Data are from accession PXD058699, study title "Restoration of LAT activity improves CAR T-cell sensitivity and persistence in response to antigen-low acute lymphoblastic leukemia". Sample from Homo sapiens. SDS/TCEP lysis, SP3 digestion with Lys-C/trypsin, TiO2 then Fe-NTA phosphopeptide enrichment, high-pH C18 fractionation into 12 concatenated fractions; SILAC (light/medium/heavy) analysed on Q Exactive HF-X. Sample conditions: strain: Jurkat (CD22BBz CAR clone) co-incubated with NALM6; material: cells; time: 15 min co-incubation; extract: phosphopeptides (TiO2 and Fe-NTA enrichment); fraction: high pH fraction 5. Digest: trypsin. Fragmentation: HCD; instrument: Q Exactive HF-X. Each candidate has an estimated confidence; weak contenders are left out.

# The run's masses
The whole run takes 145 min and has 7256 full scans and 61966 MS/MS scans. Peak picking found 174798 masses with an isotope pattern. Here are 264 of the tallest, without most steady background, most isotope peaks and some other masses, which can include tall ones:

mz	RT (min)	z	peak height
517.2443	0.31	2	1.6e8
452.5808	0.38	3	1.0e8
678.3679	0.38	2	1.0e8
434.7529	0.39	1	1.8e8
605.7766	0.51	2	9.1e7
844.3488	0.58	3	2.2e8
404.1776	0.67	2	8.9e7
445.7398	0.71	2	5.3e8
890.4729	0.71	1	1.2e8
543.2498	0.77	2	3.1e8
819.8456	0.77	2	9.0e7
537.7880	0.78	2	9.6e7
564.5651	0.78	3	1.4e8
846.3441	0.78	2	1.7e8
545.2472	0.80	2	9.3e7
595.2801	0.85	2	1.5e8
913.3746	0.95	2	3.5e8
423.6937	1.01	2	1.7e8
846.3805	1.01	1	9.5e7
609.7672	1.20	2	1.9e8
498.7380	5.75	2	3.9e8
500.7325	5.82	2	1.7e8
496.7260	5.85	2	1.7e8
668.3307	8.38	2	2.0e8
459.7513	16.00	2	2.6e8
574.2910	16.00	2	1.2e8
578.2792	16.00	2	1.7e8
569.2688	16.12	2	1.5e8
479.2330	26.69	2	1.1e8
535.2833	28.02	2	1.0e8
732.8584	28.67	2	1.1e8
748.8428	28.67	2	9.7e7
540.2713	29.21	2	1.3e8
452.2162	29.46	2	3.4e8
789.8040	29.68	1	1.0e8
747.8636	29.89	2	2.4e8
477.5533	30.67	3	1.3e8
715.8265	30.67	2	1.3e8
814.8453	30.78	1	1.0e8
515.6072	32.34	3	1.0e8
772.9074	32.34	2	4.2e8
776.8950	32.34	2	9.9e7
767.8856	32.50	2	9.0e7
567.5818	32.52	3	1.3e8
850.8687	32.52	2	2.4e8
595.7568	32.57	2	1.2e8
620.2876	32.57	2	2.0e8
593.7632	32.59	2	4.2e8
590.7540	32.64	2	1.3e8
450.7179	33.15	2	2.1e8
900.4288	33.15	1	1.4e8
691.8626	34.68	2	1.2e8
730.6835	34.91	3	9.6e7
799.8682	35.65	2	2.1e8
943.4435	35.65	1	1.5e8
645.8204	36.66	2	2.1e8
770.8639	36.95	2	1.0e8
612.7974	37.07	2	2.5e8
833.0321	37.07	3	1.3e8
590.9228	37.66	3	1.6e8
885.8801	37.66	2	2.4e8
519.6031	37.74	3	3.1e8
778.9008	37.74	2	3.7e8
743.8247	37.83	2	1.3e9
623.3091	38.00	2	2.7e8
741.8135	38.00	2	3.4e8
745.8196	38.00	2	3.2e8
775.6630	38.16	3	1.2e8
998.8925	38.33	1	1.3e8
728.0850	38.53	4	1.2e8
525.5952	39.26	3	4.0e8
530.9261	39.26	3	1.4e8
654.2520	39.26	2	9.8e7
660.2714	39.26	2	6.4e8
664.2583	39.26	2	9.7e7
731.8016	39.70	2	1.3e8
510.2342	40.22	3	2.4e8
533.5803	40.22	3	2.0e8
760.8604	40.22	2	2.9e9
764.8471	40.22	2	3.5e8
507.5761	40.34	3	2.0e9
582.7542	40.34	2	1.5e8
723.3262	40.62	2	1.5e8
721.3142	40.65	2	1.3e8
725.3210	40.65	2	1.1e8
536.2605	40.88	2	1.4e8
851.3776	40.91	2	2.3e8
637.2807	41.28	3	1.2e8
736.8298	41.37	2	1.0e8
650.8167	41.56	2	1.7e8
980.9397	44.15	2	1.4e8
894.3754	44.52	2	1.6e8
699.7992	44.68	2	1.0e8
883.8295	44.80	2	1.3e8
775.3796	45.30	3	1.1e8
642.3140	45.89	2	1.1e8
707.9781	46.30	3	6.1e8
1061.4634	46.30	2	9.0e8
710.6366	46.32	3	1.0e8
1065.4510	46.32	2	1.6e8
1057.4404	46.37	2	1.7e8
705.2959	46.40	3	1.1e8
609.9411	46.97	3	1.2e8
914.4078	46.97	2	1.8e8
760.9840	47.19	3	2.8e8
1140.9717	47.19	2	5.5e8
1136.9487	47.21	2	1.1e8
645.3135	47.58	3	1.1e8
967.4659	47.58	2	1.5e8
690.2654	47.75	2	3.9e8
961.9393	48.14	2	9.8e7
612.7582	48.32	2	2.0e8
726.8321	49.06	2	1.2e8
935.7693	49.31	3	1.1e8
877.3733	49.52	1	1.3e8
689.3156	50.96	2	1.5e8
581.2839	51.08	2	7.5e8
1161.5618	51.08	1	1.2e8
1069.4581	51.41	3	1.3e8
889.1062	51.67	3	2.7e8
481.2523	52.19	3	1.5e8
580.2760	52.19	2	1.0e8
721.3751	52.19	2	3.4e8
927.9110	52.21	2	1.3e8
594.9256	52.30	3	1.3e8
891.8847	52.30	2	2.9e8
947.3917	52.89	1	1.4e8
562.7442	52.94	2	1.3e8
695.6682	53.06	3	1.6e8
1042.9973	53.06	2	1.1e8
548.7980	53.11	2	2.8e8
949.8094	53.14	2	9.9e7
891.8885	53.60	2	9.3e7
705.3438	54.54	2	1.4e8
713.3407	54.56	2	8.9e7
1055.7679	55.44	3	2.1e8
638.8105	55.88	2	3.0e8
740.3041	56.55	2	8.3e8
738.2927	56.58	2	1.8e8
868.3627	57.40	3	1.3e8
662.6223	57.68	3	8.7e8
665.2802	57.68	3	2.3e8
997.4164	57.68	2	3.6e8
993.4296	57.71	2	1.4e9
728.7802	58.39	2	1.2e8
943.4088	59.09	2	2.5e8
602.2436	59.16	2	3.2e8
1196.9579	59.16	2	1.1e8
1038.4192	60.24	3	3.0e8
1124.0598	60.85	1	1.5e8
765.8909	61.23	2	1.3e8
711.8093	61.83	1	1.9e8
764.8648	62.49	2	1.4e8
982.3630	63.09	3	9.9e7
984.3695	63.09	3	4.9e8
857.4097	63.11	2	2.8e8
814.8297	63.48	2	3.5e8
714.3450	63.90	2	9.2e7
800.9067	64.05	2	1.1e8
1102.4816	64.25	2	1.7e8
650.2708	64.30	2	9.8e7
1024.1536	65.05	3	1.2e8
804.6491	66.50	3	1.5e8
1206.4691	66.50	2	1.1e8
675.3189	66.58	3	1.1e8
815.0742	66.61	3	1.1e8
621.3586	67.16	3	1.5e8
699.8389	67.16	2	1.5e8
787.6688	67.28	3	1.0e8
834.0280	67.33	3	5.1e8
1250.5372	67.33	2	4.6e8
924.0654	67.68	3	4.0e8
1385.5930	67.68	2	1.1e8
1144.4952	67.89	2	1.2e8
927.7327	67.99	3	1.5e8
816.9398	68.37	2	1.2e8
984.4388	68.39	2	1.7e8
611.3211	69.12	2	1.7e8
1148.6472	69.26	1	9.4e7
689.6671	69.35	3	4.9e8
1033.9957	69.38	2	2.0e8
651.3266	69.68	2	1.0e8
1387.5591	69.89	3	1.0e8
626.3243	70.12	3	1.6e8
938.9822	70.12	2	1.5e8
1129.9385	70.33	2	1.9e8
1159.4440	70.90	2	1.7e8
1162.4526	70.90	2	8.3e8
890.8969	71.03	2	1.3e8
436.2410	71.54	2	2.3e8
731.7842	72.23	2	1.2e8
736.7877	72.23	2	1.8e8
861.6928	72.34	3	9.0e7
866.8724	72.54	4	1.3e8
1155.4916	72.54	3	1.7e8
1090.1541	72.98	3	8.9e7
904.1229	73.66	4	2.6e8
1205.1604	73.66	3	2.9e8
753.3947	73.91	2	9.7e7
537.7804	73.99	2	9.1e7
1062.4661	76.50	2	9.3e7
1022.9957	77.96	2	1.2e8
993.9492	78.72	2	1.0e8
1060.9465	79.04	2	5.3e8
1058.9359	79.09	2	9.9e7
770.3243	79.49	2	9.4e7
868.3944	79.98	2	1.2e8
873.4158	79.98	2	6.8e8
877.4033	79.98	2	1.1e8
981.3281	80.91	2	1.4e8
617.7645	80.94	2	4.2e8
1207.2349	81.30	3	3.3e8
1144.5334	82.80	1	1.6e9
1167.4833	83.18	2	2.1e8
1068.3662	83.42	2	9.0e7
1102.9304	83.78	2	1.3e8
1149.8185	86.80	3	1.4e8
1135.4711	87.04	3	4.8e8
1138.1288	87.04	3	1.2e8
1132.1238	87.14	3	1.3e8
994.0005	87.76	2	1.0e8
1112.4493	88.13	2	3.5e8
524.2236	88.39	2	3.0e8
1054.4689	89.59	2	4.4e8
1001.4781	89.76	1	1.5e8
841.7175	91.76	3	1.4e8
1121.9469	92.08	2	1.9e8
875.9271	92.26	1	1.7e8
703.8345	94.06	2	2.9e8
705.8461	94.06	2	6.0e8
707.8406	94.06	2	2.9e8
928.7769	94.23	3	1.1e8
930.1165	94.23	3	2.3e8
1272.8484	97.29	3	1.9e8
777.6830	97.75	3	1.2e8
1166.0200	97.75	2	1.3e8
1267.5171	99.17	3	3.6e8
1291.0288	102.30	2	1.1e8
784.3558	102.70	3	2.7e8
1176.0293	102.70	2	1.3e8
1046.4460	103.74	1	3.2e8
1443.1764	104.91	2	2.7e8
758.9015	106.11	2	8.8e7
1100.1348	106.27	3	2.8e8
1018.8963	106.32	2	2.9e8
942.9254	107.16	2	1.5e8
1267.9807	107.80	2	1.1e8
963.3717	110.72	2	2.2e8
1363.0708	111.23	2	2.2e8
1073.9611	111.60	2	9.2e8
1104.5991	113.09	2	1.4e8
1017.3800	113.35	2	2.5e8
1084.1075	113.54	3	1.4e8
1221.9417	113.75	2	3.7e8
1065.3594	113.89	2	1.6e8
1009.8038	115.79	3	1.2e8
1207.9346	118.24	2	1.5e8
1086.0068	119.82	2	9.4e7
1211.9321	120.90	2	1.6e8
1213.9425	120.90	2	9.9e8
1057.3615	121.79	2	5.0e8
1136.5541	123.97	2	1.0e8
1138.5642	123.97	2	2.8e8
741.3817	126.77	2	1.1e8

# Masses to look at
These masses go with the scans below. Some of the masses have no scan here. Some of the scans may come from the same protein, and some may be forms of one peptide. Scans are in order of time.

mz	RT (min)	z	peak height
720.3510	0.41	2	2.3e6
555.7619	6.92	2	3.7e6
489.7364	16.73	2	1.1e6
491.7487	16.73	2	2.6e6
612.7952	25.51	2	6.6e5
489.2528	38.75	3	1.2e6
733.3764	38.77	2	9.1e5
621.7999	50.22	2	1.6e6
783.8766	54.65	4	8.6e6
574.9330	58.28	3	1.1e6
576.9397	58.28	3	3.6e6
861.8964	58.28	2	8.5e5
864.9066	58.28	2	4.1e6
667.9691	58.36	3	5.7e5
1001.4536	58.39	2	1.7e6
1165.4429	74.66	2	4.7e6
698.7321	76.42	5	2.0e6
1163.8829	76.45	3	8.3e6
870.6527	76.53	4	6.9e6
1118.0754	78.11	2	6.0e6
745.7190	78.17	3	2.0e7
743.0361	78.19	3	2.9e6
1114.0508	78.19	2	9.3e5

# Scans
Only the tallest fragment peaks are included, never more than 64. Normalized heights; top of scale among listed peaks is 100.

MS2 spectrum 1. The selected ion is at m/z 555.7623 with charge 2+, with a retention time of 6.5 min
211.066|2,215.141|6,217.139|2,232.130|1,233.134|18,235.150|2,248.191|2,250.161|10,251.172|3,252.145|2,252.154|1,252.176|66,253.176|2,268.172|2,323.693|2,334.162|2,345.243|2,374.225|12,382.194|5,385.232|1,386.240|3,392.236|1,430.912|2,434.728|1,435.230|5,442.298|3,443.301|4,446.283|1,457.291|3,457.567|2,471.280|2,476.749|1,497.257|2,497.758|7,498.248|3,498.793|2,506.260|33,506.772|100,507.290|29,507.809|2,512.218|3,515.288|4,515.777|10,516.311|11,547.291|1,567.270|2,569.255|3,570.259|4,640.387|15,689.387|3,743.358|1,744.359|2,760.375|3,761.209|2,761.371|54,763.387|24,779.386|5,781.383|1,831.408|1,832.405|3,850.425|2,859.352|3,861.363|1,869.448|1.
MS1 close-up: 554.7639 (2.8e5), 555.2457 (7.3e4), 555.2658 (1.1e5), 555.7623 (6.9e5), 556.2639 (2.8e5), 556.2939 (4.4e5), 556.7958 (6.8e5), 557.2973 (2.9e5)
Marked peaks: y2 +AR(+6) = 252.18, y4 +MD = 498.25, y7 +PVS(ph) = 861.36, b2 +SR(+6) = 250.16, b4 +PV = 446.28, b7 +S(ph)MD = 859.35, y2-NH3 = 235.15, y5-H3PO4 = 567.27, y7-H3PO4 = 763.39, y7-H3PO4^2 = 382.19, b2-NH3 = 233.13, b7-H3PO4 = 761.37, b8-H3PO4 = 832.41, prec-H3PO4^2 = 506.77
Ranking:
* SR(+6)PVS(ph)MDAR(+6)	very high

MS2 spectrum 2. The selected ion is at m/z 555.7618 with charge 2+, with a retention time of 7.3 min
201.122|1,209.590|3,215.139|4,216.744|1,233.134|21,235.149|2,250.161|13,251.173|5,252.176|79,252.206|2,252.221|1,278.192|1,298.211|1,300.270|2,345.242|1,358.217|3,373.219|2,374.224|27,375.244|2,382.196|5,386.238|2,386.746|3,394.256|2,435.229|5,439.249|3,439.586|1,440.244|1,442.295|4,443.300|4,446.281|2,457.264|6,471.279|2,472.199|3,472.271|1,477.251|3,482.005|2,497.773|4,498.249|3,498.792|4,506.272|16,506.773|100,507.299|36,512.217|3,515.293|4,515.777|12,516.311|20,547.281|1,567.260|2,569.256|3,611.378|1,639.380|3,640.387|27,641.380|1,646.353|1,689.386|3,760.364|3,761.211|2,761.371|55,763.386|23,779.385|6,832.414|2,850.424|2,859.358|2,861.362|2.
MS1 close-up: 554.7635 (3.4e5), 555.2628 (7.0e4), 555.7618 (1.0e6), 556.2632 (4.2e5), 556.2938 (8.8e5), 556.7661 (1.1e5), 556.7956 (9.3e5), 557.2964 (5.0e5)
Same precursor as scan 1. The peaks in common include that scan's b2, b4, y2, y4 and y7.
Marked peaks: y2 +AR(+6) = 252.18, y4 +MD = 498.25, y7 +PVS(ph) = 861.36, b2 +SR(+6) = 250.16, b4 +PV = 446.28, y2-NH3 = 235.15, y5-H3PO4 = 567.26, y7-H3PO4 = 763.39, y7-H3PO4^2 = 382.20, b2-NH3 = 233.13, b7-H3PO4 = 761.37, b8-H3PO4 = 832.41, prec-H3PO4^2 = 506.77
Ranking:
* SR(+6)PVS(ph)MDAR(+6)	very high

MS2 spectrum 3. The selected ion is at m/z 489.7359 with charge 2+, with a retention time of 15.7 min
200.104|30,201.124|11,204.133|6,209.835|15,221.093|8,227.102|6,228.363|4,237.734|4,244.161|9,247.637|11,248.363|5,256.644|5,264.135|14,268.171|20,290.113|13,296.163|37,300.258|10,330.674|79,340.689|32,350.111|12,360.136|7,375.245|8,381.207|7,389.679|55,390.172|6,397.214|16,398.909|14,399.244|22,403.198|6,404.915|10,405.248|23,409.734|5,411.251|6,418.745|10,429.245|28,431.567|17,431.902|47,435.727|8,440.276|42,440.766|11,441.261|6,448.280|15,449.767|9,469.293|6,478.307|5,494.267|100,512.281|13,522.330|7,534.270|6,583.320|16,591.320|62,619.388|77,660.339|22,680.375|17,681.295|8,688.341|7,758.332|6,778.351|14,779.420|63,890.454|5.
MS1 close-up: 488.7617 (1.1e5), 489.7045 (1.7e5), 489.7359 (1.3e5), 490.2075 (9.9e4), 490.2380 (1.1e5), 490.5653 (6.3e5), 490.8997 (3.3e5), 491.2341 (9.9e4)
Marked peaks: y2 +GK = 204.13, y4 +PQ = 429.25, y6 +AT(ph) = 681.30, y7 +P = 778.35, y7^2 = 389.68, b2 +SL = 201.12, y5-H3PO4 = 512.28, y5-H3PO4^2 = 256.64, y6-H3PO4 = 583.32, y7-H3PO4 = 680.38, y7-H3PO4^2 = 340.69
Ranking:
* SLPAT(ph)PQGK	very high

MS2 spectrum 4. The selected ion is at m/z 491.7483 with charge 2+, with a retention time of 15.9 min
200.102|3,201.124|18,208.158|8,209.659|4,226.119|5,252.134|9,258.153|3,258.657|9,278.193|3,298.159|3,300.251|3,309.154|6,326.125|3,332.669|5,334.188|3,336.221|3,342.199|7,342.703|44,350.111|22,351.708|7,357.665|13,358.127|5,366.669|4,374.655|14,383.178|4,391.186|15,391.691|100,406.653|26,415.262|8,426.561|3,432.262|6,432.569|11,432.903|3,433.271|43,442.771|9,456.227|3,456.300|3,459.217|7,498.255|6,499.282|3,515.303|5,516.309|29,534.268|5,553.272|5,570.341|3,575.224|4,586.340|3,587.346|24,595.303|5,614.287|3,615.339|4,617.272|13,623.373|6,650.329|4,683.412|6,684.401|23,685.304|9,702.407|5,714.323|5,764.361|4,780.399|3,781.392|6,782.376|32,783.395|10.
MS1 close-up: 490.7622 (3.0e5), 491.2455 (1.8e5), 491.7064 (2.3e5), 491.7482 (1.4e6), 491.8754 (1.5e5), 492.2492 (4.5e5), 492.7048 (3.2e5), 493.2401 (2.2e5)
Compared with scan 3, this peptide measures about 4.02 Da heavier. Recurring here: that scan's b2. Shifted by that mass, divided by the ion's charge: scan 3's y2 to 208.16, y4 to 433.27, y7 to 782.38, y7^2 to 391.69.
Marked peaks: y2 +GK(+4) = 208.16, y3 +Q = 336.22, y4 +P = 433.27, y5 +T(ph) = 614.29, y7 +PA = 782.38, y7^2 = 391.69, b2 +SL = 201.12, y4-H2O = 415.26, y5-H3PO4 = 516.31, y5-H3PO4^2 = 258.66, y6-H3PO4 = 587.35, y7-H3PO4 = 684.40, y7-H2O = 764.36, y7-H3PO4^2 = 342.70, y7-NH3^2 = 383.18, internal-PQ = 226.12, internal-PAT(ph) = 350.11, internal-PAT(ph)PQ = 575.22
Ranking:
* SLPAT(ph)PQGK(+4)	very high

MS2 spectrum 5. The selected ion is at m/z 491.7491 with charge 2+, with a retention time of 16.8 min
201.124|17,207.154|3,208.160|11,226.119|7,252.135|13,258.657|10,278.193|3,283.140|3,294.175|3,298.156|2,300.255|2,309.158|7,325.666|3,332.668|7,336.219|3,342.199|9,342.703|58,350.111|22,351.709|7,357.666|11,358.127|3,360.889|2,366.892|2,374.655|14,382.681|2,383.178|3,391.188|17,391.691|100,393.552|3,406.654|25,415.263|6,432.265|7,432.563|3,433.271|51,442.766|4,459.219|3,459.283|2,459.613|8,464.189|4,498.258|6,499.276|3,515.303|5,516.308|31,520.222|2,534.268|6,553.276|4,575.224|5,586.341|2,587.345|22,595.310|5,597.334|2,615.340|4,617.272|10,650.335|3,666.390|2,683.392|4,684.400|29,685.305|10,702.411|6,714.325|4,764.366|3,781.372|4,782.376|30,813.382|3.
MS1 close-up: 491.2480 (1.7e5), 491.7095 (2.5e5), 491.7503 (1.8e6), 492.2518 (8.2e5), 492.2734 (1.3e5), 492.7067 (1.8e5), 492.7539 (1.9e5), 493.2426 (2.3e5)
Same precursor as scan 4. The peaks in common include that scan's b2, y2, y3, y4, y7 and y7^2.
Marked peaks: y2 +GK(+4) = 208.16, y3 +Q = 336.22, y4 +P = 433.27, y7 +PAT(ph) = 782.38, y7^2 = 391.69, b2 +SL = 201.12, y4-H2O = 415.26, y5-H3PO4 = 516.31, y5-H3PO4^2 = 258.66, y6-H3PO4 = 587.35, y6-H3PO4^2 = 294.18, y7-H3PO4 = 684.40, y7-H2O = 764.37, y7-H3PO4^2 = 342.70, y7-NH3^2 = 383.18, internal-PQ = 226.12, internal-PQG = 283.14, internal-PAT(ph) = 350.11, internal-PAT(ph)PQ = 575.22
Ranking:
* SLPAT(ph)PQGK(+4)	very high

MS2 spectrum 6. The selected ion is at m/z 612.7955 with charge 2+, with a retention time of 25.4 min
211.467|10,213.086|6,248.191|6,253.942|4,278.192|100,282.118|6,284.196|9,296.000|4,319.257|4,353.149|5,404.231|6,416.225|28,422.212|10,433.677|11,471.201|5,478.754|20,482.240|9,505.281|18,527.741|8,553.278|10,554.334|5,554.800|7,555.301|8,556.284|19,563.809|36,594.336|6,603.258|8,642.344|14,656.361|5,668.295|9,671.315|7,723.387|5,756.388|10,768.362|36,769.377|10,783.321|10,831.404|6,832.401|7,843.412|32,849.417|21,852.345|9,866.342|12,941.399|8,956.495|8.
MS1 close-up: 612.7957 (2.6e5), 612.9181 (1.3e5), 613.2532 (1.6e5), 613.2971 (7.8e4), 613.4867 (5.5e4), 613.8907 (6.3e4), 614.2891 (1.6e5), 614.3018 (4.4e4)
Marked peaks: y2 +PR(+6) = 278.19, y5 +TGS(ph) = 603.26, y8 +SNH = 941.40, y8^2 = 471.20, y9^2 +L = 527.74, b3 +GLL = 284.20, b7 = 723.39, y4-H3PO4 = 404.23, y5-H3PO4 = 505.28, y6-H3PO4 = 642.34, y7-H3PO4 = 756.39, y8-H3PO4 = 843.41, y8-H3PO4^2 = 422.21, y9-H3PO4 = 956.50, y9-H3PO4^2 = 478.75, b9-H3PO4 = 849.42, prec-H3PO4^2 = 563.81
Ranking:
* GLLSNHTGS(ph)PR(+6)	very high

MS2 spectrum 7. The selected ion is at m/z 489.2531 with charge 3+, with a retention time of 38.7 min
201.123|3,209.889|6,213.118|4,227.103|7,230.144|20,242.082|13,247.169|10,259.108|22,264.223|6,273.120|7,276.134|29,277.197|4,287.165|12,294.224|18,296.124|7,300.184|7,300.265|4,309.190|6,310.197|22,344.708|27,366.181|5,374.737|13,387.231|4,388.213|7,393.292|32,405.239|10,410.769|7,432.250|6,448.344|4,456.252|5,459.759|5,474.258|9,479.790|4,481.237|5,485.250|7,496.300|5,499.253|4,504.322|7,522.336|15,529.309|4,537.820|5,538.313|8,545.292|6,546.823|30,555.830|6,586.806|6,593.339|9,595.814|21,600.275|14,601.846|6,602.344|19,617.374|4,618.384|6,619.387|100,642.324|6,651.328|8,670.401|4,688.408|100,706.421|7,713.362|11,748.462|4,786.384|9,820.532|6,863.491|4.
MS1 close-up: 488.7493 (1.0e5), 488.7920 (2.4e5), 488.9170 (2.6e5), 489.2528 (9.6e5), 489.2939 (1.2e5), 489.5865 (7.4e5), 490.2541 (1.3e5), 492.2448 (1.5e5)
Marked peaks: y2 +LR(+6) = 294.22, y3 +V = 393.29, y4 +E = 522.34, y5 +P = 619.39, y5^2 = 310.20, y6 +S(ph) = 786.38, y7^2 +K(+4) = 459.76, y9^2 +GN = 545.29, y10^2 +T = 595.81, b2 +FQ = 276.13, y2-NH3 = 277.20, y4-H2O = 504.32, y6-H3PO4 = 688.41, y6-H3PO4^2 = 344.71, y7-H3PO4 = 820.53, y7-H3PO4^2 = 410.77, y9-H3PO4^2 = 496.30, y10-H3PO4^2 = 546.82, y10-H2O^2 = 586.81, y11-NH3^2 = 651.33, b2-NH3 = 259.11, internal-PE = 227.10, internal-NK(+4) = 247.17, internal-TGN = 273.12, internal-TGNK(+4) = 405.24
Ranking:
* FQTGNK(+4)S(ph)PEVLR(+6)	very high

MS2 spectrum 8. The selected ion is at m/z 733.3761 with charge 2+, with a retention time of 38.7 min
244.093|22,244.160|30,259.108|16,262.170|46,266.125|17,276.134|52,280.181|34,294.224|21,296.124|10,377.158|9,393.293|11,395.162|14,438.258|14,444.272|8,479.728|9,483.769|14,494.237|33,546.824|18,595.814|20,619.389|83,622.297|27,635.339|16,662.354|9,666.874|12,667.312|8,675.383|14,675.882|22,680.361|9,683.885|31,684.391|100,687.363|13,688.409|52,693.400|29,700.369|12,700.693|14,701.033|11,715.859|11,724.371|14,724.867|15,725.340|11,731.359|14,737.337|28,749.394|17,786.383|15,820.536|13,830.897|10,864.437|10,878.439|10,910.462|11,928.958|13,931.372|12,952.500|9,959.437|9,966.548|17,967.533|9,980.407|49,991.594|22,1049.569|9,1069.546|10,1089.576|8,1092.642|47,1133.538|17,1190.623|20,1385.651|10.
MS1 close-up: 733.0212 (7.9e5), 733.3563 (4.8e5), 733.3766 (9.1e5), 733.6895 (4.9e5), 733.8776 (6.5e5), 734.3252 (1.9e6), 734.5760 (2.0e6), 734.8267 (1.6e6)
The same neutral mass as scan 7, at another charge and at about the same time. Recurring here: scan 7's b2, y2, y3, y5, y6 and y10^2.
Marked peaks: y2 +LR(+6) = 294.22, y3 +V = 393.29, y5 +PE = 619.39, y6 +S(ph) = 786.38, y9 +GNK(+4) = 1089.58, y10 +T = 1190.62, y10^2 = 595.81, b2 +FQ = 276.13, b6 = 680.36, y6-H3PO4 = 688.41, y7-H3PO4 = 820.54, y9-H3PO4 = 991.59, y10-H3PO4 = 1092.64, y10-H3PO4^2 = 546.82, b2-NH3 = 259.11, b6-H2O = 662.35, b7-H3PO4 = 749.39, prec-H3PO4^2 = 684.39, prec-H2O^2 = 724.37, prec-NH3^2 = 724.87
Ranking:
* FQTGNK(+4)S(ph)PEVLR(+6)	very high

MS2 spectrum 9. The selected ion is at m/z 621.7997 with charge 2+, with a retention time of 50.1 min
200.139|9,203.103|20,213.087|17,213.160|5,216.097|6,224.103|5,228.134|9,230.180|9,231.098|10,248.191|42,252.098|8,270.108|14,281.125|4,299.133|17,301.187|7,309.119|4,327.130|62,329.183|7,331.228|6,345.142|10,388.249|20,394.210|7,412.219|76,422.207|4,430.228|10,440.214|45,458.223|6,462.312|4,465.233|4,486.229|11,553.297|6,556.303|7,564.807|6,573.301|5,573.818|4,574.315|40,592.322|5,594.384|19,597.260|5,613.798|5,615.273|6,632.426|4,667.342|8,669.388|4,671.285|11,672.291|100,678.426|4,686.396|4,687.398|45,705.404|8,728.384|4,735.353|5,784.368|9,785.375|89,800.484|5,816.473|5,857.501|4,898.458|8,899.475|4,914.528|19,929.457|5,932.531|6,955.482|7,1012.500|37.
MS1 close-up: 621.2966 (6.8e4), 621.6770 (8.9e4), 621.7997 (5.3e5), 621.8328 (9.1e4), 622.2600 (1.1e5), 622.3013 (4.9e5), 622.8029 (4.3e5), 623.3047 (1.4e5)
Marked peaks: y2 +PK(+4) = 248.19, y4 +GT(ph) = 486.23, y5 +E = 615.27, y6 +G = 672.29, y7 +L = 785.38, y8 +I = 898.46, y9 +G = 955.48, y10 +G = 1012.50, b2 +ET = 231.10, b4 +GG = 345.14, b5 +I = 458.22, y2-H2O = 230.18, y3-H3PO4 = 331.23, y4-H3PO4 = 388.25, y5-H2O = 597.26, y6-H3PO4 = 574.32, y7-H3PO4 = 687.40, y8-H3PO4 = 800.48, y9-H3PO4 = 857.50, y10-H3PO4 = 914.53, b2-H2O = 213.09, b3-H2O = 270.11, b4-H2O = 327.13, b5-H2O = 440.21, b6-H2O = 553.30, a2 = 203.10, a5 = 430.23, internal-TGG = 216.10, internal-GGI = 228.13, internal-TGGI = 329.18
Ranking:
* ETGGILGEGT(ph)PK(+4)	very high

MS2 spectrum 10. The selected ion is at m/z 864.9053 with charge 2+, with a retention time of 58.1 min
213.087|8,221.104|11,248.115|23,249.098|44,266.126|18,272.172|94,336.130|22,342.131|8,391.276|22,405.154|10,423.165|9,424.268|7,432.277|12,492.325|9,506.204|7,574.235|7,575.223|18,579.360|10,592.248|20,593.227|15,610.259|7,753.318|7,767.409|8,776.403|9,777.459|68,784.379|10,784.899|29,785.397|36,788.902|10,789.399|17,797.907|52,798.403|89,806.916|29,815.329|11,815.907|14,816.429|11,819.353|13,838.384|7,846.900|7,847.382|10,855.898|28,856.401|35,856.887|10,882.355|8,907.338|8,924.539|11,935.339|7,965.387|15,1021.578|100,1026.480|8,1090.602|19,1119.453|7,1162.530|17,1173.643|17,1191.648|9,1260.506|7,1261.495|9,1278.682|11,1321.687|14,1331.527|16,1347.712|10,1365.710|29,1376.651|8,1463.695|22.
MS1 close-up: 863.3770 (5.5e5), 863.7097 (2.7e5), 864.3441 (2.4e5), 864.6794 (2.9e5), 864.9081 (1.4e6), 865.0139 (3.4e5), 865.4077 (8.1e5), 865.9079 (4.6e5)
Marked peaks: y3 +PLR(+6) = 391.28, y4 +T = 492.33, y5 +S = 579.36, y7 +PT = 777.46, y8 +F = 924.54, y9 +P = 1021.58, y12 +STS(ph) = 1376.65, y13 +S = 1463.70, b2 +QH = 266.13, y10-H3PO4 = 1090.60, y11-H3PO4 = 1191.65, y12-H3PO4 = 1278.68, y13-H3PO4 = 1365.71, b2-H2O = 248.12, b2-NH3 = 249.10, b3-NH3 = 336.13, b4-NH3 = 423.17, b6-H3PO4 = 610.26, b8-NH3 = 935.34, prec-H2O^2 = 855.90, prec-NH3^2 = 856.40
Ranking:
* QHSSTS(ph)PFPTSTPLR(+6)	high

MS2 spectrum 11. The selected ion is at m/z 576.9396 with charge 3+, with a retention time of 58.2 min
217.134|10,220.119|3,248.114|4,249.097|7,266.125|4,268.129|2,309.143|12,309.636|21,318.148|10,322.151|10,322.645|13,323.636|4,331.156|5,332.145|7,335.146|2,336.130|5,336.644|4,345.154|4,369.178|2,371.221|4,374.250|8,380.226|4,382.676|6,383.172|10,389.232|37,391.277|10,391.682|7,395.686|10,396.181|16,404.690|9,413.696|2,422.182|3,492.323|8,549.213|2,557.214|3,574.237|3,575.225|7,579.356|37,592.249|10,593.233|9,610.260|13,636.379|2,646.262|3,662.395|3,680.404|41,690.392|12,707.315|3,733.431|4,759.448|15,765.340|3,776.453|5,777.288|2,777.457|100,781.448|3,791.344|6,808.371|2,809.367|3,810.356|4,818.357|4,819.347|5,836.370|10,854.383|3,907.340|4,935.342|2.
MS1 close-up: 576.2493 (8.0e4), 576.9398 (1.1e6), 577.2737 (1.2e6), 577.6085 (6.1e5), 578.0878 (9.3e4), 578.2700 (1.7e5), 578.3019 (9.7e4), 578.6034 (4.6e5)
The same neutral mass as scan 10, at another charge and at about the same time. The peaks in common include scan 10's b2, y3, y4, y5 and y7.
Marked peaks: y3 +PLR(+6) = 391.28, y4 +T = 492.32, y5 +S = 579.36, y6 +T = 680.40, y7 +P = 777.46, y7^2 = 389.23, b2 +QH = 266.13, y3-NH3 = 374.25, y6-H2O = 662.40, y7-H2O = 759.45, y7-H2O^2 = 380.23, b2-H2O = 248.11, b2-NH3 = 249.10, b3-H2O = 335.15, b3-NH3 = 336.13, b4-H2O = 422.18, b6-H3PO4 = 610.26, b7-H3PO4 = 707.32, b8-H3PO4 = 854.38
Ranking:
* QHSSTS(ph)PFPTSTPLR(+6)	low
* QHSST(ph)SPFPTSTPLR(+6)	very low
* QHSS(ph)TSPFPTSTPLR(+6)	very low
* QHS(ph)STSPFPTSTPLR(+6)	very low
These differ only in where the modification sits.

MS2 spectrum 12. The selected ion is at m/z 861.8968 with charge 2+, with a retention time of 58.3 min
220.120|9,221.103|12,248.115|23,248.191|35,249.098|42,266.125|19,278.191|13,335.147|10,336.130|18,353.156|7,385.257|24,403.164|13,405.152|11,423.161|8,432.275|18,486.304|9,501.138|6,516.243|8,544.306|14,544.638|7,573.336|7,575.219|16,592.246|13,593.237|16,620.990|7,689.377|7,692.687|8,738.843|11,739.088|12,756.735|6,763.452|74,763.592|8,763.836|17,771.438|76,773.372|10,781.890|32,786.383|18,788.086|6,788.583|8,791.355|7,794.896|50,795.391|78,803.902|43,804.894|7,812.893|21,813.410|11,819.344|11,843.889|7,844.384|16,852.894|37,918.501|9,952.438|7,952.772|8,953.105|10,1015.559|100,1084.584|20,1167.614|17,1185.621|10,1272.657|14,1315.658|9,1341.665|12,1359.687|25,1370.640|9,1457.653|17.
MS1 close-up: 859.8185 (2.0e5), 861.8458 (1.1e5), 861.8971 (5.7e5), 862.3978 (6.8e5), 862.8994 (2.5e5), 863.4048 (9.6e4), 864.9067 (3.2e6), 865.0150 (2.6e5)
Relative to scan 10, the neutral mass is about 6.02 Da lighter. The peaks in common include scan 10's b2. Moved by the same mass: that scan's y3 to 385.26, y4 to 486.30, y5 to 573.34, y7 to 771.44, y8 to 918.50.
Marked peaks: y3 +PLR = 385.26, y4 +T = 486.30, y5 +S = 573.34, y7 +PT = 771.44, y8 +F = 918.50, y9 +P = 1015.56, y12 +STS(ph) = 1370.64, b2 +QH = 266.13, b3 +S = 353.16, y10-H3PO4 = 1084.58, y11-H3PO4 = 1185.62, y12-H3PO4 = 1272.66, y13-H3PO4 = 1359.69, b2-H2O = 248.12, b2-NH3 = 249.10, b3-H2O = 335.15, b3-NH3 = 336.13, b4-NH3 = 423.16, prec-H2O^2 = 852.89
Ranking:
* QHSSTS(ph)PFPTSTPLR	high

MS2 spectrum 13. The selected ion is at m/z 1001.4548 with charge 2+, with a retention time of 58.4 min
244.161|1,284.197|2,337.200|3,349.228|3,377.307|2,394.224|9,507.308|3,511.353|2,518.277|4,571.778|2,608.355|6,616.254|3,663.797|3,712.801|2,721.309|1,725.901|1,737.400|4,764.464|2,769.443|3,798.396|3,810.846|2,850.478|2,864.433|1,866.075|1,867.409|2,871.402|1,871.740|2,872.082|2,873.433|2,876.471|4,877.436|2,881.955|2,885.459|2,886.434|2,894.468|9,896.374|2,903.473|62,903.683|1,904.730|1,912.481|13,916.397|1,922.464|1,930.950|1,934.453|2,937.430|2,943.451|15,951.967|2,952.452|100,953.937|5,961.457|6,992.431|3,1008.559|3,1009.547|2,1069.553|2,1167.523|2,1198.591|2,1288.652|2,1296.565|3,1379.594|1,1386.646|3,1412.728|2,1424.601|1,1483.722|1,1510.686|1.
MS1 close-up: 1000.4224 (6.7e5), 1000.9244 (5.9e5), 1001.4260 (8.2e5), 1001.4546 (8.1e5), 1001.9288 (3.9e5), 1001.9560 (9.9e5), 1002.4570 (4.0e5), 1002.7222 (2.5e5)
Marked peaks: y3 +GEK(+4) = 337.20, y4 +G = 394.22, y5 +L = 507.31, y6 +T = 608.36, y7 +E = 737.40, y8 +L = 850.48, y10 +SA = 1008.56, y13 +PNS(ph) = 1386.65, b5 = 616.25, y13-H3PO4 = 1288.65, y14-H3PO4^2 = 725.90, y16-H3PO4^2 = 873.43, b5-H3PO4 = 518.28, b8-H3PO4 = 896.37, b11-H3PO4 = 1167.52, b12-H3PO4 = 1296.57, b14-H3PO4 = 1510.69, prec-H3PO4^2 = 952.45, prec-H2O^2 = 992.43
Ranking:
* ASQS(ph)R(+6)PNS(ph)SALETLGGEK(+4)	low
* AS(ph)QSR(+6)PNS(ph)SALETLGGEK(+4)	very low
These differ only in where the modification sits.

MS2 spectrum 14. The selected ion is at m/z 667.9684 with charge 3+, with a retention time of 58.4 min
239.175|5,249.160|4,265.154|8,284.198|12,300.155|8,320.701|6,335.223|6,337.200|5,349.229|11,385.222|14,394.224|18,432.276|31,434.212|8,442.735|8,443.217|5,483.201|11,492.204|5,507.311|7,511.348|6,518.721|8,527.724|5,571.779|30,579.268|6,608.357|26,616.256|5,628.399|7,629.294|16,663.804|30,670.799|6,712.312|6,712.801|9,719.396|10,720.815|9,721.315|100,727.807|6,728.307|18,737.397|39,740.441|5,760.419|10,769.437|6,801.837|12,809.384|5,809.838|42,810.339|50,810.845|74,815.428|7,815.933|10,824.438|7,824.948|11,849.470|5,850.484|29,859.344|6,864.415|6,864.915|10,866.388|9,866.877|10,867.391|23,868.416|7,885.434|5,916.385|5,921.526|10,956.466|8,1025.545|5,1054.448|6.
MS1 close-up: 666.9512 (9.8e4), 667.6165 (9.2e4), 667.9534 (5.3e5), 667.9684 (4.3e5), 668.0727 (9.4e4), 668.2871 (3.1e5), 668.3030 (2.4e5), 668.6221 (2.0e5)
Marked peaks: y3 +GEK(+4) = 337.20, y4 +G = 394.22, y5 +L = 507.31, y6 +T = 608.36, y7 +E = 737.40, y8 +L = 850.48, y9 +A = 921.53, b5 = 616.26, y7-H2O = 719.40, y11-H2O^2 = 579.27, b9-H3PO4^2 = 492.20, b10-H3PO4 = 1054.45, b10-H3PO4^2 = 527.72
Ranking:
* AS(ph)QSR(+6)PNS(ph)SALETLGGEK(+4)	very low
* ASQS(ph)R(+6)PNS(ph)SALETLGGEK(+4)	very low
* AS(ph)QSR(+6)PNSS(ph)ALETLGGEK(+4)	very low
* ASQS(ph)R(+6)PNSS(ph)ALETLGGEK(+4)	very low
These differ only in where the modification sits.

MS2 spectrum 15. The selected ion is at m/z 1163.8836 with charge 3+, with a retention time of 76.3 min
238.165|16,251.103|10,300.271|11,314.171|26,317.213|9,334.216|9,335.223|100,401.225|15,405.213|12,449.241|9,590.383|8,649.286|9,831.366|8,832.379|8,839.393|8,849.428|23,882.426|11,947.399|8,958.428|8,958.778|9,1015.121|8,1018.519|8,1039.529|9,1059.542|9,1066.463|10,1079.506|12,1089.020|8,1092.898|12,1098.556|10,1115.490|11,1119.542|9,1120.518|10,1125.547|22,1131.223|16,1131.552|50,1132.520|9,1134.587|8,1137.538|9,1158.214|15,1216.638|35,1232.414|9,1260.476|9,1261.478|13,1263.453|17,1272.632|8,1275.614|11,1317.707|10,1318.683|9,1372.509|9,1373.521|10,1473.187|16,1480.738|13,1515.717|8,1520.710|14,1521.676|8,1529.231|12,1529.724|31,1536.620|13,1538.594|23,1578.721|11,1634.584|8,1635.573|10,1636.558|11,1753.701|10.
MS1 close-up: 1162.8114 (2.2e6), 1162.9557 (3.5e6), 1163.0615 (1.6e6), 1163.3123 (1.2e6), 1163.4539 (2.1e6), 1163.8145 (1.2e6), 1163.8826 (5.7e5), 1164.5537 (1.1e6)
Marked peaks: y3 +PSK(+4) = 335.22, y6 +AAI = 590.38, y12 = 1216.64, b9 = 947.40, b28^2 = 1521.68, y3-H2O = 317.21, b9-H3PO4 = 849.43, b29-H3PO4^2 = 1529.23, prec-H3PO4^3 = 1131.22, prec-NH3^3 = 1158.21, prec-H3PO4^3 iso1 = 1131.55, b29-H3PO4^2 iso1 = 1529.72
Ranking:
* GLLSNHTGS(ph)PR(+6)S(ph)PSTTYLHTPTPSEDAAIPSK(+4)	very low
* GLLSNHTGS(ph)PR(+6)SPSTTYLHT(ph)PTPSEDAAIPSK(+4)	very low
* GLLS(ph)NHTGSPR(+6)S(ph)PSTTYLHTPTPSEDAAIPSK(+4)	very low
* GLLS(ph)NHTGSPR(+6)SPSTTYLHT(ph)PTPSEDAAIPSK(+4)	very low
These differ only in where the modification sits.

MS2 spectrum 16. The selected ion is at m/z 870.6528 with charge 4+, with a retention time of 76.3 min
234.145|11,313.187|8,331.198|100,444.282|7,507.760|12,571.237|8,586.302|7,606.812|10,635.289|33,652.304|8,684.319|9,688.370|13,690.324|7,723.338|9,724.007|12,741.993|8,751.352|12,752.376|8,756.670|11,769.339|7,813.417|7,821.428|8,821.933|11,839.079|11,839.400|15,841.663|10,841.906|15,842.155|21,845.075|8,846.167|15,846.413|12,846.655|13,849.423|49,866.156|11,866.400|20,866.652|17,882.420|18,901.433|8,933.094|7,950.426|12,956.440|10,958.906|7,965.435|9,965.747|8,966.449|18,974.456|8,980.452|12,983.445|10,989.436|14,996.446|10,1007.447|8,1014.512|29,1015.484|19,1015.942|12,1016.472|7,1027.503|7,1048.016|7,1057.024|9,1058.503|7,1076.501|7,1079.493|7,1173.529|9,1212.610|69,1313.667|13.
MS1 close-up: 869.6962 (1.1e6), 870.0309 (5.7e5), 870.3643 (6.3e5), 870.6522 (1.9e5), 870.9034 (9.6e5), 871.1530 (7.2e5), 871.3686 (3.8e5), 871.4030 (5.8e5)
Marked peaks: y2 +SK = 234.15, y3 +P = 331.20, y4 +I = 444.28, y10 = 1014.51, y10^2 = 507.76, y12 +PT = 1212.61, y12^2 = 606.81, y13 +T = 1313.67, y20^2 = 1057.02, y23^3 +PRS(ph) = 845.08, b17^2 = 958.91, b20^3 +LHT = 756.67, y3-H2O = 313.19, y20-H2O^2 = 1048.02, b9-H3PO4 = 849.42, b12-H3PO4^2 = 635.29, b18-H3PO4^2 = 966.45, prec-H3PO4^4 = 846.17, prec-H2O^4 = 866.16, prec-NH3^4 = 866.40, internal-PSEDAA = 571.24, prec-H3PO4^4 iso1 = 846.41, prec-NH3^4 iso1 = 866.65
Ranking:
* GLLSNHTGS(ph)PRS(ph)PSTTYLHTPTPSEDAAIPSK	moderate
* GLLS(ph)NHTGSPRS(ph)PSTTYLHTPTPSEDAAIPSK	very low
These differ only in where the modification sits.

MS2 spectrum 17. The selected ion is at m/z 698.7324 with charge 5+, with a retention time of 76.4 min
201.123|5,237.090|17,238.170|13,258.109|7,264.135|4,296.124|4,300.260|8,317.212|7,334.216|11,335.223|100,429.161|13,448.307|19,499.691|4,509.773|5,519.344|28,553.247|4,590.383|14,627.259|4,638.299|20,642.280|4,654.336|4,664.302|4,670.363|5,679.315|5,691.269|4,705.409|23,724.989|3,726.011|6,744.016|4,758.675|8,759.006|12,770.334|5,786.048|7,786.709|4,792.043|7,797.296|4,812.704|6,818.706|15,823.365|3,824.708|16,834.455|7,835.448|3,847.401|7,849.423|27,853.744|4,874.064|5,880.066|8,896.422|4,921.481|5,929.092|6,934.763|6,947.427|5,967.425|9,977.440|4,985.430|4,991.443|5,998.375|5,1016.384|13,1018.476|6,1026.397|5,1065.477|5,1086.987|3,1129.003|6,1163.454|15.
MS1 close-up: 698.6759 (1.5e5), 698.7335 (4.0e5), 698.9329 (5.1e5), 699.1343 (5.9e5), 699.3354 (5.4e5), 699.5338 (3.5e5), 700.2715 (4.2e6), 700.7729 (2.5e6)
Marked peaks: y2 +SK(+4) = 238.17, y3 +P = 335.22, y4 +I = 448.31, y5 +A = 519.34, y6 +A = 590.38, y7 +D = 705.41, y8 +E = 834.46, y9 +S = 921.48, y10^2 +P = 509.77, b19^2 = 1086.99, b19^3 = 724.99, b20^3 +T = 758.68, b22^3 +PT = 824.71, b25^3 +PSE = 929.09, b26^3 +D = 967.43, y3-H2O = 317.21, b9-H3PO4 = 849.42, b12-H3PO4^2 = 638.30, b14-H2O^2 = 770.33, b20-NH3^2 = 1129.00, internal-LS = 201.12, internal-DAA = 258.11, internal-PSED = 429.16, internal-PTPSED = 627.26, b20^3 iso1 = 759.01
Ranking:
* GLLSNHTGS(ph)PR(+6)S(ph)PSTTYLHTPTPSEDAAIPSK(+4)	very low
* GLLSNHTGS(ph)PR(+6)SPSTTYLHT(ph)PTPSEDAAIPSK(+4)	very low
* GLLS(ph)NHTGSPR(+6)S(ph)PSTTYLHTPTPSEDAAIPSK(+4)	very low
* GLLSNHTGS(ph)PR(+6)SPSTTYLHTPT(ph)PSEDAAIPSK(+4)	very low
These differ only in where the modification sits.

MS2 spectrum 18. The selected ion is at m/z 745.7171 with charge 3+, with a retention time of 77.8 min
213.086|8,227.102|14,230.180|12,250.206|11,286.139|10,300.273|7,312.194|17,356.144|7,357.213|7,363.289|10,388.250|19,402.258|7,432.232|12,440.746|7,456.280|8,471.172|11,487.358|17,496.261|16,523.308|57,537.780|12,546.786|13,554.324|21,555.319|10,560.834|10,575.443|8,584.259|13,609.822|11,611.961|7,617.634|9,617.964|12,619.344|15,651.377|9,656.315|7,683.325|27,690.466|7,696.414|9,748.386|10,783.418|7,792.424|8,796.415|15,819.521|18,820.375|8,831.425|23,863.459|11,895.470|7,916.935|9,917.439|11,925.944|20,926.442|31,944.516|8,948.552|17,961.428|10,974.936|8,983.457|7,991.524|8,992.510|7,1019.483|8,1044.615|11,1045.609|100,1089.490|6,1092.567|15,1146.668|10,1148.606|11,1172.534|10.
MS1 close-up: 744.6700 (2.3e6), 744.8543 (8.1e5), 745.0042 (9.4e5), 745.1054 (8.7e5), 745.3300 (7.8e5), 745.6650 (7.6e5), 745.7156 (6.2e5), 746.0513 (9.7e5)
Marked peaks: y2 +VK(+4) = 250.21, y3 +I = 363.29, y5 +LV = 575.44, y6 +D = 690.47, y7 +E = 819.52, y8 +E = 948.55, y9 +P = 1045.61, y9^2 = 523.31, y10 +T = 1146.67, y14^2 = 792.42, b2 +K(+4)P = 230.18, b4 +SA = 388.25, b9 = 961.43, b10 +Q = 1089.49, y14-H2O^2 = 783.42, b6-H3PO4 = 554.32, b7-H3PO4 = 651.38, b9-H3PO4 = 863.46, b9-H3PO4^2 = 432.23, b10-H3PO4 = 991.52, b10-H3PO4^2 = 496.26, b11-H3PO4 = 1092.57, b11-H2O = 1172.53, b11-H3PO4^2 = 546.79, internal-PD = 213.09, internal-PE = 227.10, internal-PEE = 356.14, internal-PEED = 471.17, internal-PEEDL = 584.26, internal-PEEDLV = 683.33
Ranking:
* K(+4)PSAPS(ph)PPDQTPEEDLVIVK(+4)	high

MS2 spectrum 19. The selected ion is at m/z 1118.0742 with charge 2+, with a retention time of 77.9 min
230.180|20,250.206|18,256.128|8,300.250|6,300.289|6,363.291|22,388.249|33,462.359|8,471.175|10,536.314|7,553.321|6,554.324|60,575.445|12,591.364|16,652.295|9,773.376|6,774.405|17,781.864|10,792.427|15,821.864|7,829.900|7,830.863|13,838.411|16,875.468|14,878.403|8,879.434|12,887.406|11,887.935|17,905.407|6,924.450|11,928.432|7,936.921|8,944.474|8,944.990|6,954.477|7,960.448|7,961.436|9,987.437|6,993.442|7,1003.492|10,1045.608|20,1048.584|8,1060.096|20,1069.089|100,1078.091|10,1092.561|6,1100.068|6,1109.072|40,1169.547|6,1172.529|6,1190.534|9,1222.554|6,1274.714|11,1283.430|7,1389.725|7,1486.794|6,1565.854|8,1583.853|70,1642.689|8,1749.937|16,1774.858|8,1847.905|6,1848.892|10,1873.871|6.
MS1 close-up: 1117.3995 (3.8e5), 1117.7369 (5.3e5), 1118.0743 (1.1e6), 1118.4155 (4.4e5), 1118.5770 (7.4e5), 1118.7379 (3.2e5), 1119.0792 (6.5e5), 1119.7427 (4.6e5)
Same neutral mass as scan 18, at another charge and at about the same time. Shared peaks include that scan's b2, b4, b9, y2, y3, y5, y9 and y14^2.
Marked peaks: y2 +VK(+4) = 250.21, y3 +I = 363.29, y4 +V = 462.36, y5 +L = 575.45, y9 = 1045.61, y11 +QT = 1274.71, y12 +D = 1389.73, y13 +P = 1486.79, y14 +P = 1583.85, y14^2 = 792.43, y16 +PS(ph) = 1847.91, y16^2 = 924.45, y18^2 +SA = 1003.49, b2 +K(+4)P = 230.18, b4 +SA = 388.25, b6 +PS(ph) = 652.30, b9 +PPD = 961.44, b11 +QT = 1190.53, b15^2 = 830.86, b16^2 +L = 887.41, b17^2 +V = 936.92, y14-H2O = 1565.85, y16-H3PO4 = 1749.94, y16-H3PO4^2 = 875.47, b6-H3PO4 = 554.32, b11-H3PO4 = 1092.56, b11-H2O = 1172.53, b15-H2O = 1642.69, b15-H3PO4^2 = 781.86, b15-H2O^2 = 821.86, b16-H3PO4^2 = 838.41, b16-H2O^2 = 878.40, b17-H3PO4 = 1774.86, b17-H3PO4^2 = 887.94, b17-NH3^2 = 928.43, b18-H3PO4^2 = 944.47, prec-H3PO4^2 = 1069.09, prec-H2O^2 = 1109.07, internal-PSA = 256.13, internal-PEED = 471.18
Ranking:
* K(+4)PSAPS(ph)PPDQTPEEDLVIVK(+4)	very high

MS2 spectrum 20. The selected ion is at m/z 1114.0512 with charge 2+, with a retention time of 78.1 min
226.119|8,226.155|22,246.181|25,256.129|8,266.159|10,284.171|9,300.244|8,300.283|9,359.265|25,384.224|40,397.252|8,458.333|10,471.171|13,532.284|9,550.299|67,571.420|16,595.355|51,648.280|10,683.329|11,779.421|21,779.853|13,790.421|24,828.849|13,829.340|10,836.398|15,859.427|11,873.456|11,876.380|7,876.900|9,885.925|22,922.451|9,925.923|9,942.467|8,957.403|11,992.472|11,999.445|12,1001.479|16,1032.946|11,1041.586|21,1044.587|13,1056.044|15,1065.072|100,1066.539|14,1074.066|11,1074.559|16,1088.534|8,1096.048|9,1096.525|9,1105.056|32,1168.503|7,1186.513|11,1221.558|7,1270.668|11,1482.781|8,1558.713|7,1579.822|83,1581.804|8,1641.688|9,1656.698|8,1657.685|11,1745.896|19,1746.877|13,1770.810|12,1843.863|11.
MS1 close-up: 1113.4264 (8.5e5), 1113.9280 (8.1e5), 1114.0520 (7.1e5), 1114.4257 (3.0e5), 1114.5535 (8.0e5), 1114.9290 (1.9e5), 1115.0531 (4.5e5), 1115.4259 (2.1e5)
Marked peaks: y2 +VK = 246.18, y3 +I = 359.27, y4 +V = 458.33, y5 +L = 571.42, y9 = 1041.59, y11 +QT = 1270.67, y13 +PD = 1482.78, y14 +P = 1579.82, y14^2 = 790.42, y16 +PS(ph) = 1843.86, y16^2 = 922.45, y18^2 +SA = 1001.48, b2 +KP = 226.16, b4 +SA = 384.22, b6 +PS(ph) = 648.28, b9 +PPD = 957.40, b11 +QT = 1186.51, b15 = 1656.70, b15^2 = 828.85, y16-H3PO4 = 1745.90, y16-H3PO4^2 = 873.46, y18-H2O^2 = 992.47, b6-H3PO4 = 550.30, b9-H3PO4 = 859.43, b11-H3PO4 = 1088.53, b11-H2O = 1168.50, b15-H3PO4 = 1558.71, b15-H3PO4^2 = 779.85, b16-H3PO4^2 = 836.40, b16-H2O^2 = 876.38, b17-H3PO4^2 = 885.93, b17-H2O^2 = 925.92, b18-H3PO4^2 = 942.47, prec-H3PO4^2 = 1065.07, prec-H2O^2 = 1105.06, internal-PSA = 256.13, internal-PEED = 471.17, internal-PEEDLV = 683.33
Ranking:
* KPSAPS(ph)PPDQTPEEDLVIVK	very high

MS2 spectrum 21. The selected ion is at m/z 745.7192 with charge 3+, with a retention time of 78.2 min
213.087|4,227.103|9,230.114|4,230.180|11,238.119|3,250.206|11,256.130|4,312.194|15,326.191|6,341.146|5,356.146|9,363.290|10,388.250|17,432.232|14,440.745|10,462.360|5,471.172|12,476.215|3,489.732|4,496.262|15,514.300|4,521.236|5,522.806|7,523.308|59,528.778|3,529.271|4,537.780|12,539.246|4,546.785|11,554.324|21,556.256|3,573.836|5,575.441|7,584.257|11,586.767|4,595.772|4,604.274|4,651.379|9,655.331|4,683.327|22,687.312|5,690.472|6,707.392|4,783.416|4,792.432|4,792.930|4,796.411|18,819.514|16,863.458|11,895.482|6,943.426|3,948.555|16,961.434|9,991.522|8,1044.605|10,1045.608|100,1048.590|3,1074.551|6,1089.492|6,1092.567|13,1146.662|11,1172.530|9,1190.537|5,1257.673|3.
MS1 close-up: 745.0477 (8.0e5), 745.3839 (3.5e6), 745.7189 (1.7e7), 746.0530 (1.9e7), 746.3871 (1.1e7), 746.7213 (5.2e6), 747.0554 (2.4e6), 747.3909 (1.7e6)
Same neutral mass as scan 19, in a different charge state and at about the same time. Shared peaks include that scan's b9, b11, y2, y3, y4, y5, y9 and y14^2.
Marked peaks: y2 +VK(+4) = 250.21, y3 +I = 363.29, y4 +V = 462.36, y5 +L = 575.44, y6 +D = 690.47, y7 +E = 819.51, y8 +E = 948.56, y9 +P = 1045.61, y9^2 = 523.31, y10 +T = 1146.66, y10^2 = 573.84, y14^2 = 792.43, b2 +K(+4)P = 230.18, b4 +SA = 388.25, b9 = 961.43, b10 +Q = 1089.49, b11 +T = 1190.54, b11^2 = 595.77, y9-H2O^2 = 514.30, y11-NH3 = 1257.67, y14-H2O^2 = 783.42, b6-H3PO4 = 554.32, b7-H3PO4 = 651.38, b7-H3PO4^2 = 326.19, b9-H3PO4 = 863.46, b9-H2O = 943.43, b9-H3PO4^2 = 432.23, b10-H3PO4 = 991.52, b10-H3PO4^2 = 496.26, b11-H3PO4 = 1092.57, b11-H2O = 1172.53, b11-H3PO4^2 = 546.79, b11-H2O^2 = 586.77, internal-PD = 213.09, internal-PE = 227.10, internal-QT = 230.11, internal-PSA-H2O = 238.12, internal-PSA = 256.13, internal-PDQ = 341.15, internal-PEE = 356.15, internal-PEED = 471.17, internal-PPDQT = 539.25, internal-PEEDL = 584.26, internal-PEEDLV = 683.33, y14^2 iso1 = 792.93
Ranking:
* K(+4)PSAPS(ph)PPDQTPEEDLVIVK(+4)	very high

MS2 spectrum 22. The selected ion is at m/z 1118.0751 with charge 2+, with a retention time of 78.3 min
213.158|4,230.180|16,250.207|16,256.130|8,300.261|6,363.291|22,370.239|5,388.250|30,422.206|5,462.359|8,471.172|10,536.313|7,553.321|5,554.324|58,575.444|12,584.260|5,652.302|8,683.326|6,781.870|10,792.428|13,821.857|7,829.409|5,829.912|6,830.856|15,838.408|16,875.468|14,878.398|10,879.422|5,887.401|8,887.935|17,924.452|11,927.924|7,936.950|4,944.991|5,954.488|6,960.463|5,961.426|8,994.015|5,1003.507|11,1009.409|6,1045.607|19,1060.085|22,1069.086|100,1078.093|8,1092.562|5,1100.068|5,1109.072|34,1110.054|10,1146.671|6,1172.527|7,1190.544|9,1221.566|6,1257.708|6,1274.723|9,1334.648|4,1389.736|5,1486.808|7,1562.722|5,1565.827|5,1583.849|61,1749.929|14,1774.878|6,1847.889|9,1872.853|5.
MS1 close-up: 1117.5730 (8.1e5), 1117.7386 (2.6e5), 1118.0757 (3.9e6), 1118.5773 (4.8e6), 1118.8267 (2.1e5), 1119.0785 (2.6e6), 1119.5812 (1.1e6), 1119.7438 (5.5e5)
The same neutral mass as scan 21, in a different charge state and at about the same time. Shared peaks include that scan's b9, b11, y2, y3, y4, y5, y9 and y14^2.
Marked peaks: y2 +VK(+4) = 250.21, y3 +I = 363.29, y4 +V = 462.36, y5 +L = 575.44, y9 = 1045.61, y11 +QT = 1274.72, y12 +D = 1389.74, y13 +P = 1486.81, y14 +P = 1583.85, y14^2 = 792.43, y16 +PS(ph) = 1847.89, y16^2 = 924.45, b2 +K(+4)P = 230.18, b4 +SA = 388.25, b6 +PS(ph) = 652.30, b9 +PPD = 961.43, b11 +QT = 1190.54, b15^2 = 830.86, b16^2 +L = 887.40, b17 +V = 1872.85, y14-H2O = 1565.83, y16-H3PO4 = 1749.93, y16-H3PO4^2 = 875.47, y18-H3PO4^2 = 954.49, b4-H2O = 370.24, b6-H3PO4 = 554.32, b11-H3PO4 = 1092.56, b11-H2O = 1172.53, b15-H3PO4 = 1562.72, b15-H3PO4^2 = 781.87, b15-H2O^2 = 821.86, b16-H3PO4^2 = 838.41, b16-H2O^2 = 878.40, b17-H3PO4 = 1774.88, b17-H3PO4^2 = 887.94, b17-H2O^2 = 927.92, b19-H3PO4^2 = 994.02, prec-H3PO4^2 = 1069.09, prec-H2O^2 = 1109.07, internal-LV = 213.16, internal-PSA = 256.13, internal-PEED = 471.17, internal-PEEDL = 584.26, internal-PEEDLV = 683.33
Ranking:
* K(+4)PSAPS(ph)PPDQTPEEDLVIVK(+4)	very high

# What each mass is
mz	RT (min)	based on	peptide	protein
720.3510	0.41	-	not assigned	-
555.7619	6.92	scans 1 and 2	SR(+6)PVS(ph)MDAR(+6)	STK10
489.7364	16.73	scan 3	SLPAT(ph)PQGK	CHAF1A
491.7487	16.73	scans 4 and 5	SLPAT(ph)PQGK(+4)	CHAF1A
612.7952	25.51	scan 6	GLLSNHTGS(ph)PR(+6)	CHAF1A
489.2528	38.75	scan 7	FQTGNK(+4)S(ph)PEVLR(+6)	CLCC1
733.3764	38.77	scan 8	FQTGNK(+4)S(ph)PEVLR(+6)	CLCC1
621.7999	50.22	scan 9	ETGGILGEGT(ph)PK(+4)	CLCC1
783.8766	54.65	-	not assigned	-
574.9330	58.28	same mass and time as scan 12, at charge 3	QHSSTS(ph)PFPTSTPLR	CHAF1A
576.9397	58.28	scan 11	QHSSTS(ph)PFPTSTPLR(+6) (site uncertain)	CHAF1A
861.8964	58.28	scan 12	QHSSTS(ph)PFPTSTPLR	CHAF1A
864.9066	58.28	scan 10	QHSSTS(ph)PFPTSTPLR(+6)	CHAF1A
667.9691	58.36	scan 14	AS(ph)QSR(+6)PNS(ph)SALETLGGEK(+4) (only a guess)	STK10, if the peptide is right
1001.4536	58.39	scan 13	ASQS(ph)R(+6)PNS(ph)SALETLGGEK(+4) (site uncertain)	STK10
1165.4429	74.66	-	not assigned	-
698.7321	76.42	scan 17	GLLSNHTGS(ph)PR(+6)S(ph)PSTTYLHTPTPSEDAAIPSK(+4) (only a guess)	CHAF1A, if the peptide is right
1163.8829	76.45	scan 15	GLLSNHTGS(ph)PR(+6)S(ph)PSTTYLHTPTPSEDAAIPSK(+4) (only a guess)	CHAF1A, if the peptide is right
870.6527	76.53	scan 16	GLLSNHTGS(ph)PRS(ph)PSTTYLHTPTPSEDAAIPSK (uncertain)	CHAF1A, if the peptide is right
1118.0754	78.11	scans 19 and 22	K(+4)PSAPS(ph)PPDQTPEEDLVIVK(+4)	ZKSCAN8
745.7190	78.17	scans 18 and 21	K(+4)PSAPS(ph)PPDQTPEEDLVIVK(+4)	ZKSCAN8
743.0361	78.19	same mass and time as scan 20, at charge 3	KPSAPS(ph)PPDQTPEEDLVIVK	ZKSCAN8
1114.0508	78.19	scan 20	KPSAPS(ph)PPDQTPEEDLVIVK	ZKSCAN8

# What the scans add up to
- Scans 1, 2 and 13: 2 peptides of Serine/threonine-protein kinase 10 (STK10, O94804). These scans cover residues 413-421 and 447-464 of its 968 residues. Scan 14 may belong here too.
- Scans 3, 4, 5, 6, 10, 11 and 12: 3 peptides of Chromatin assembly factor 1 subunit A (CHAF1A, Q13111). These scans cover residues 255-263, 305-319 and 764-774 of its 956 residues. Scans 15, 16 and 17 may belong here too.
- Scans 7, 8 and 9: 2 peptides of Chloride channel CLIC-like protein 1 (CLCC1, Q96S66). These scans cover residues 432-443 and 473-484 of its 551 residues.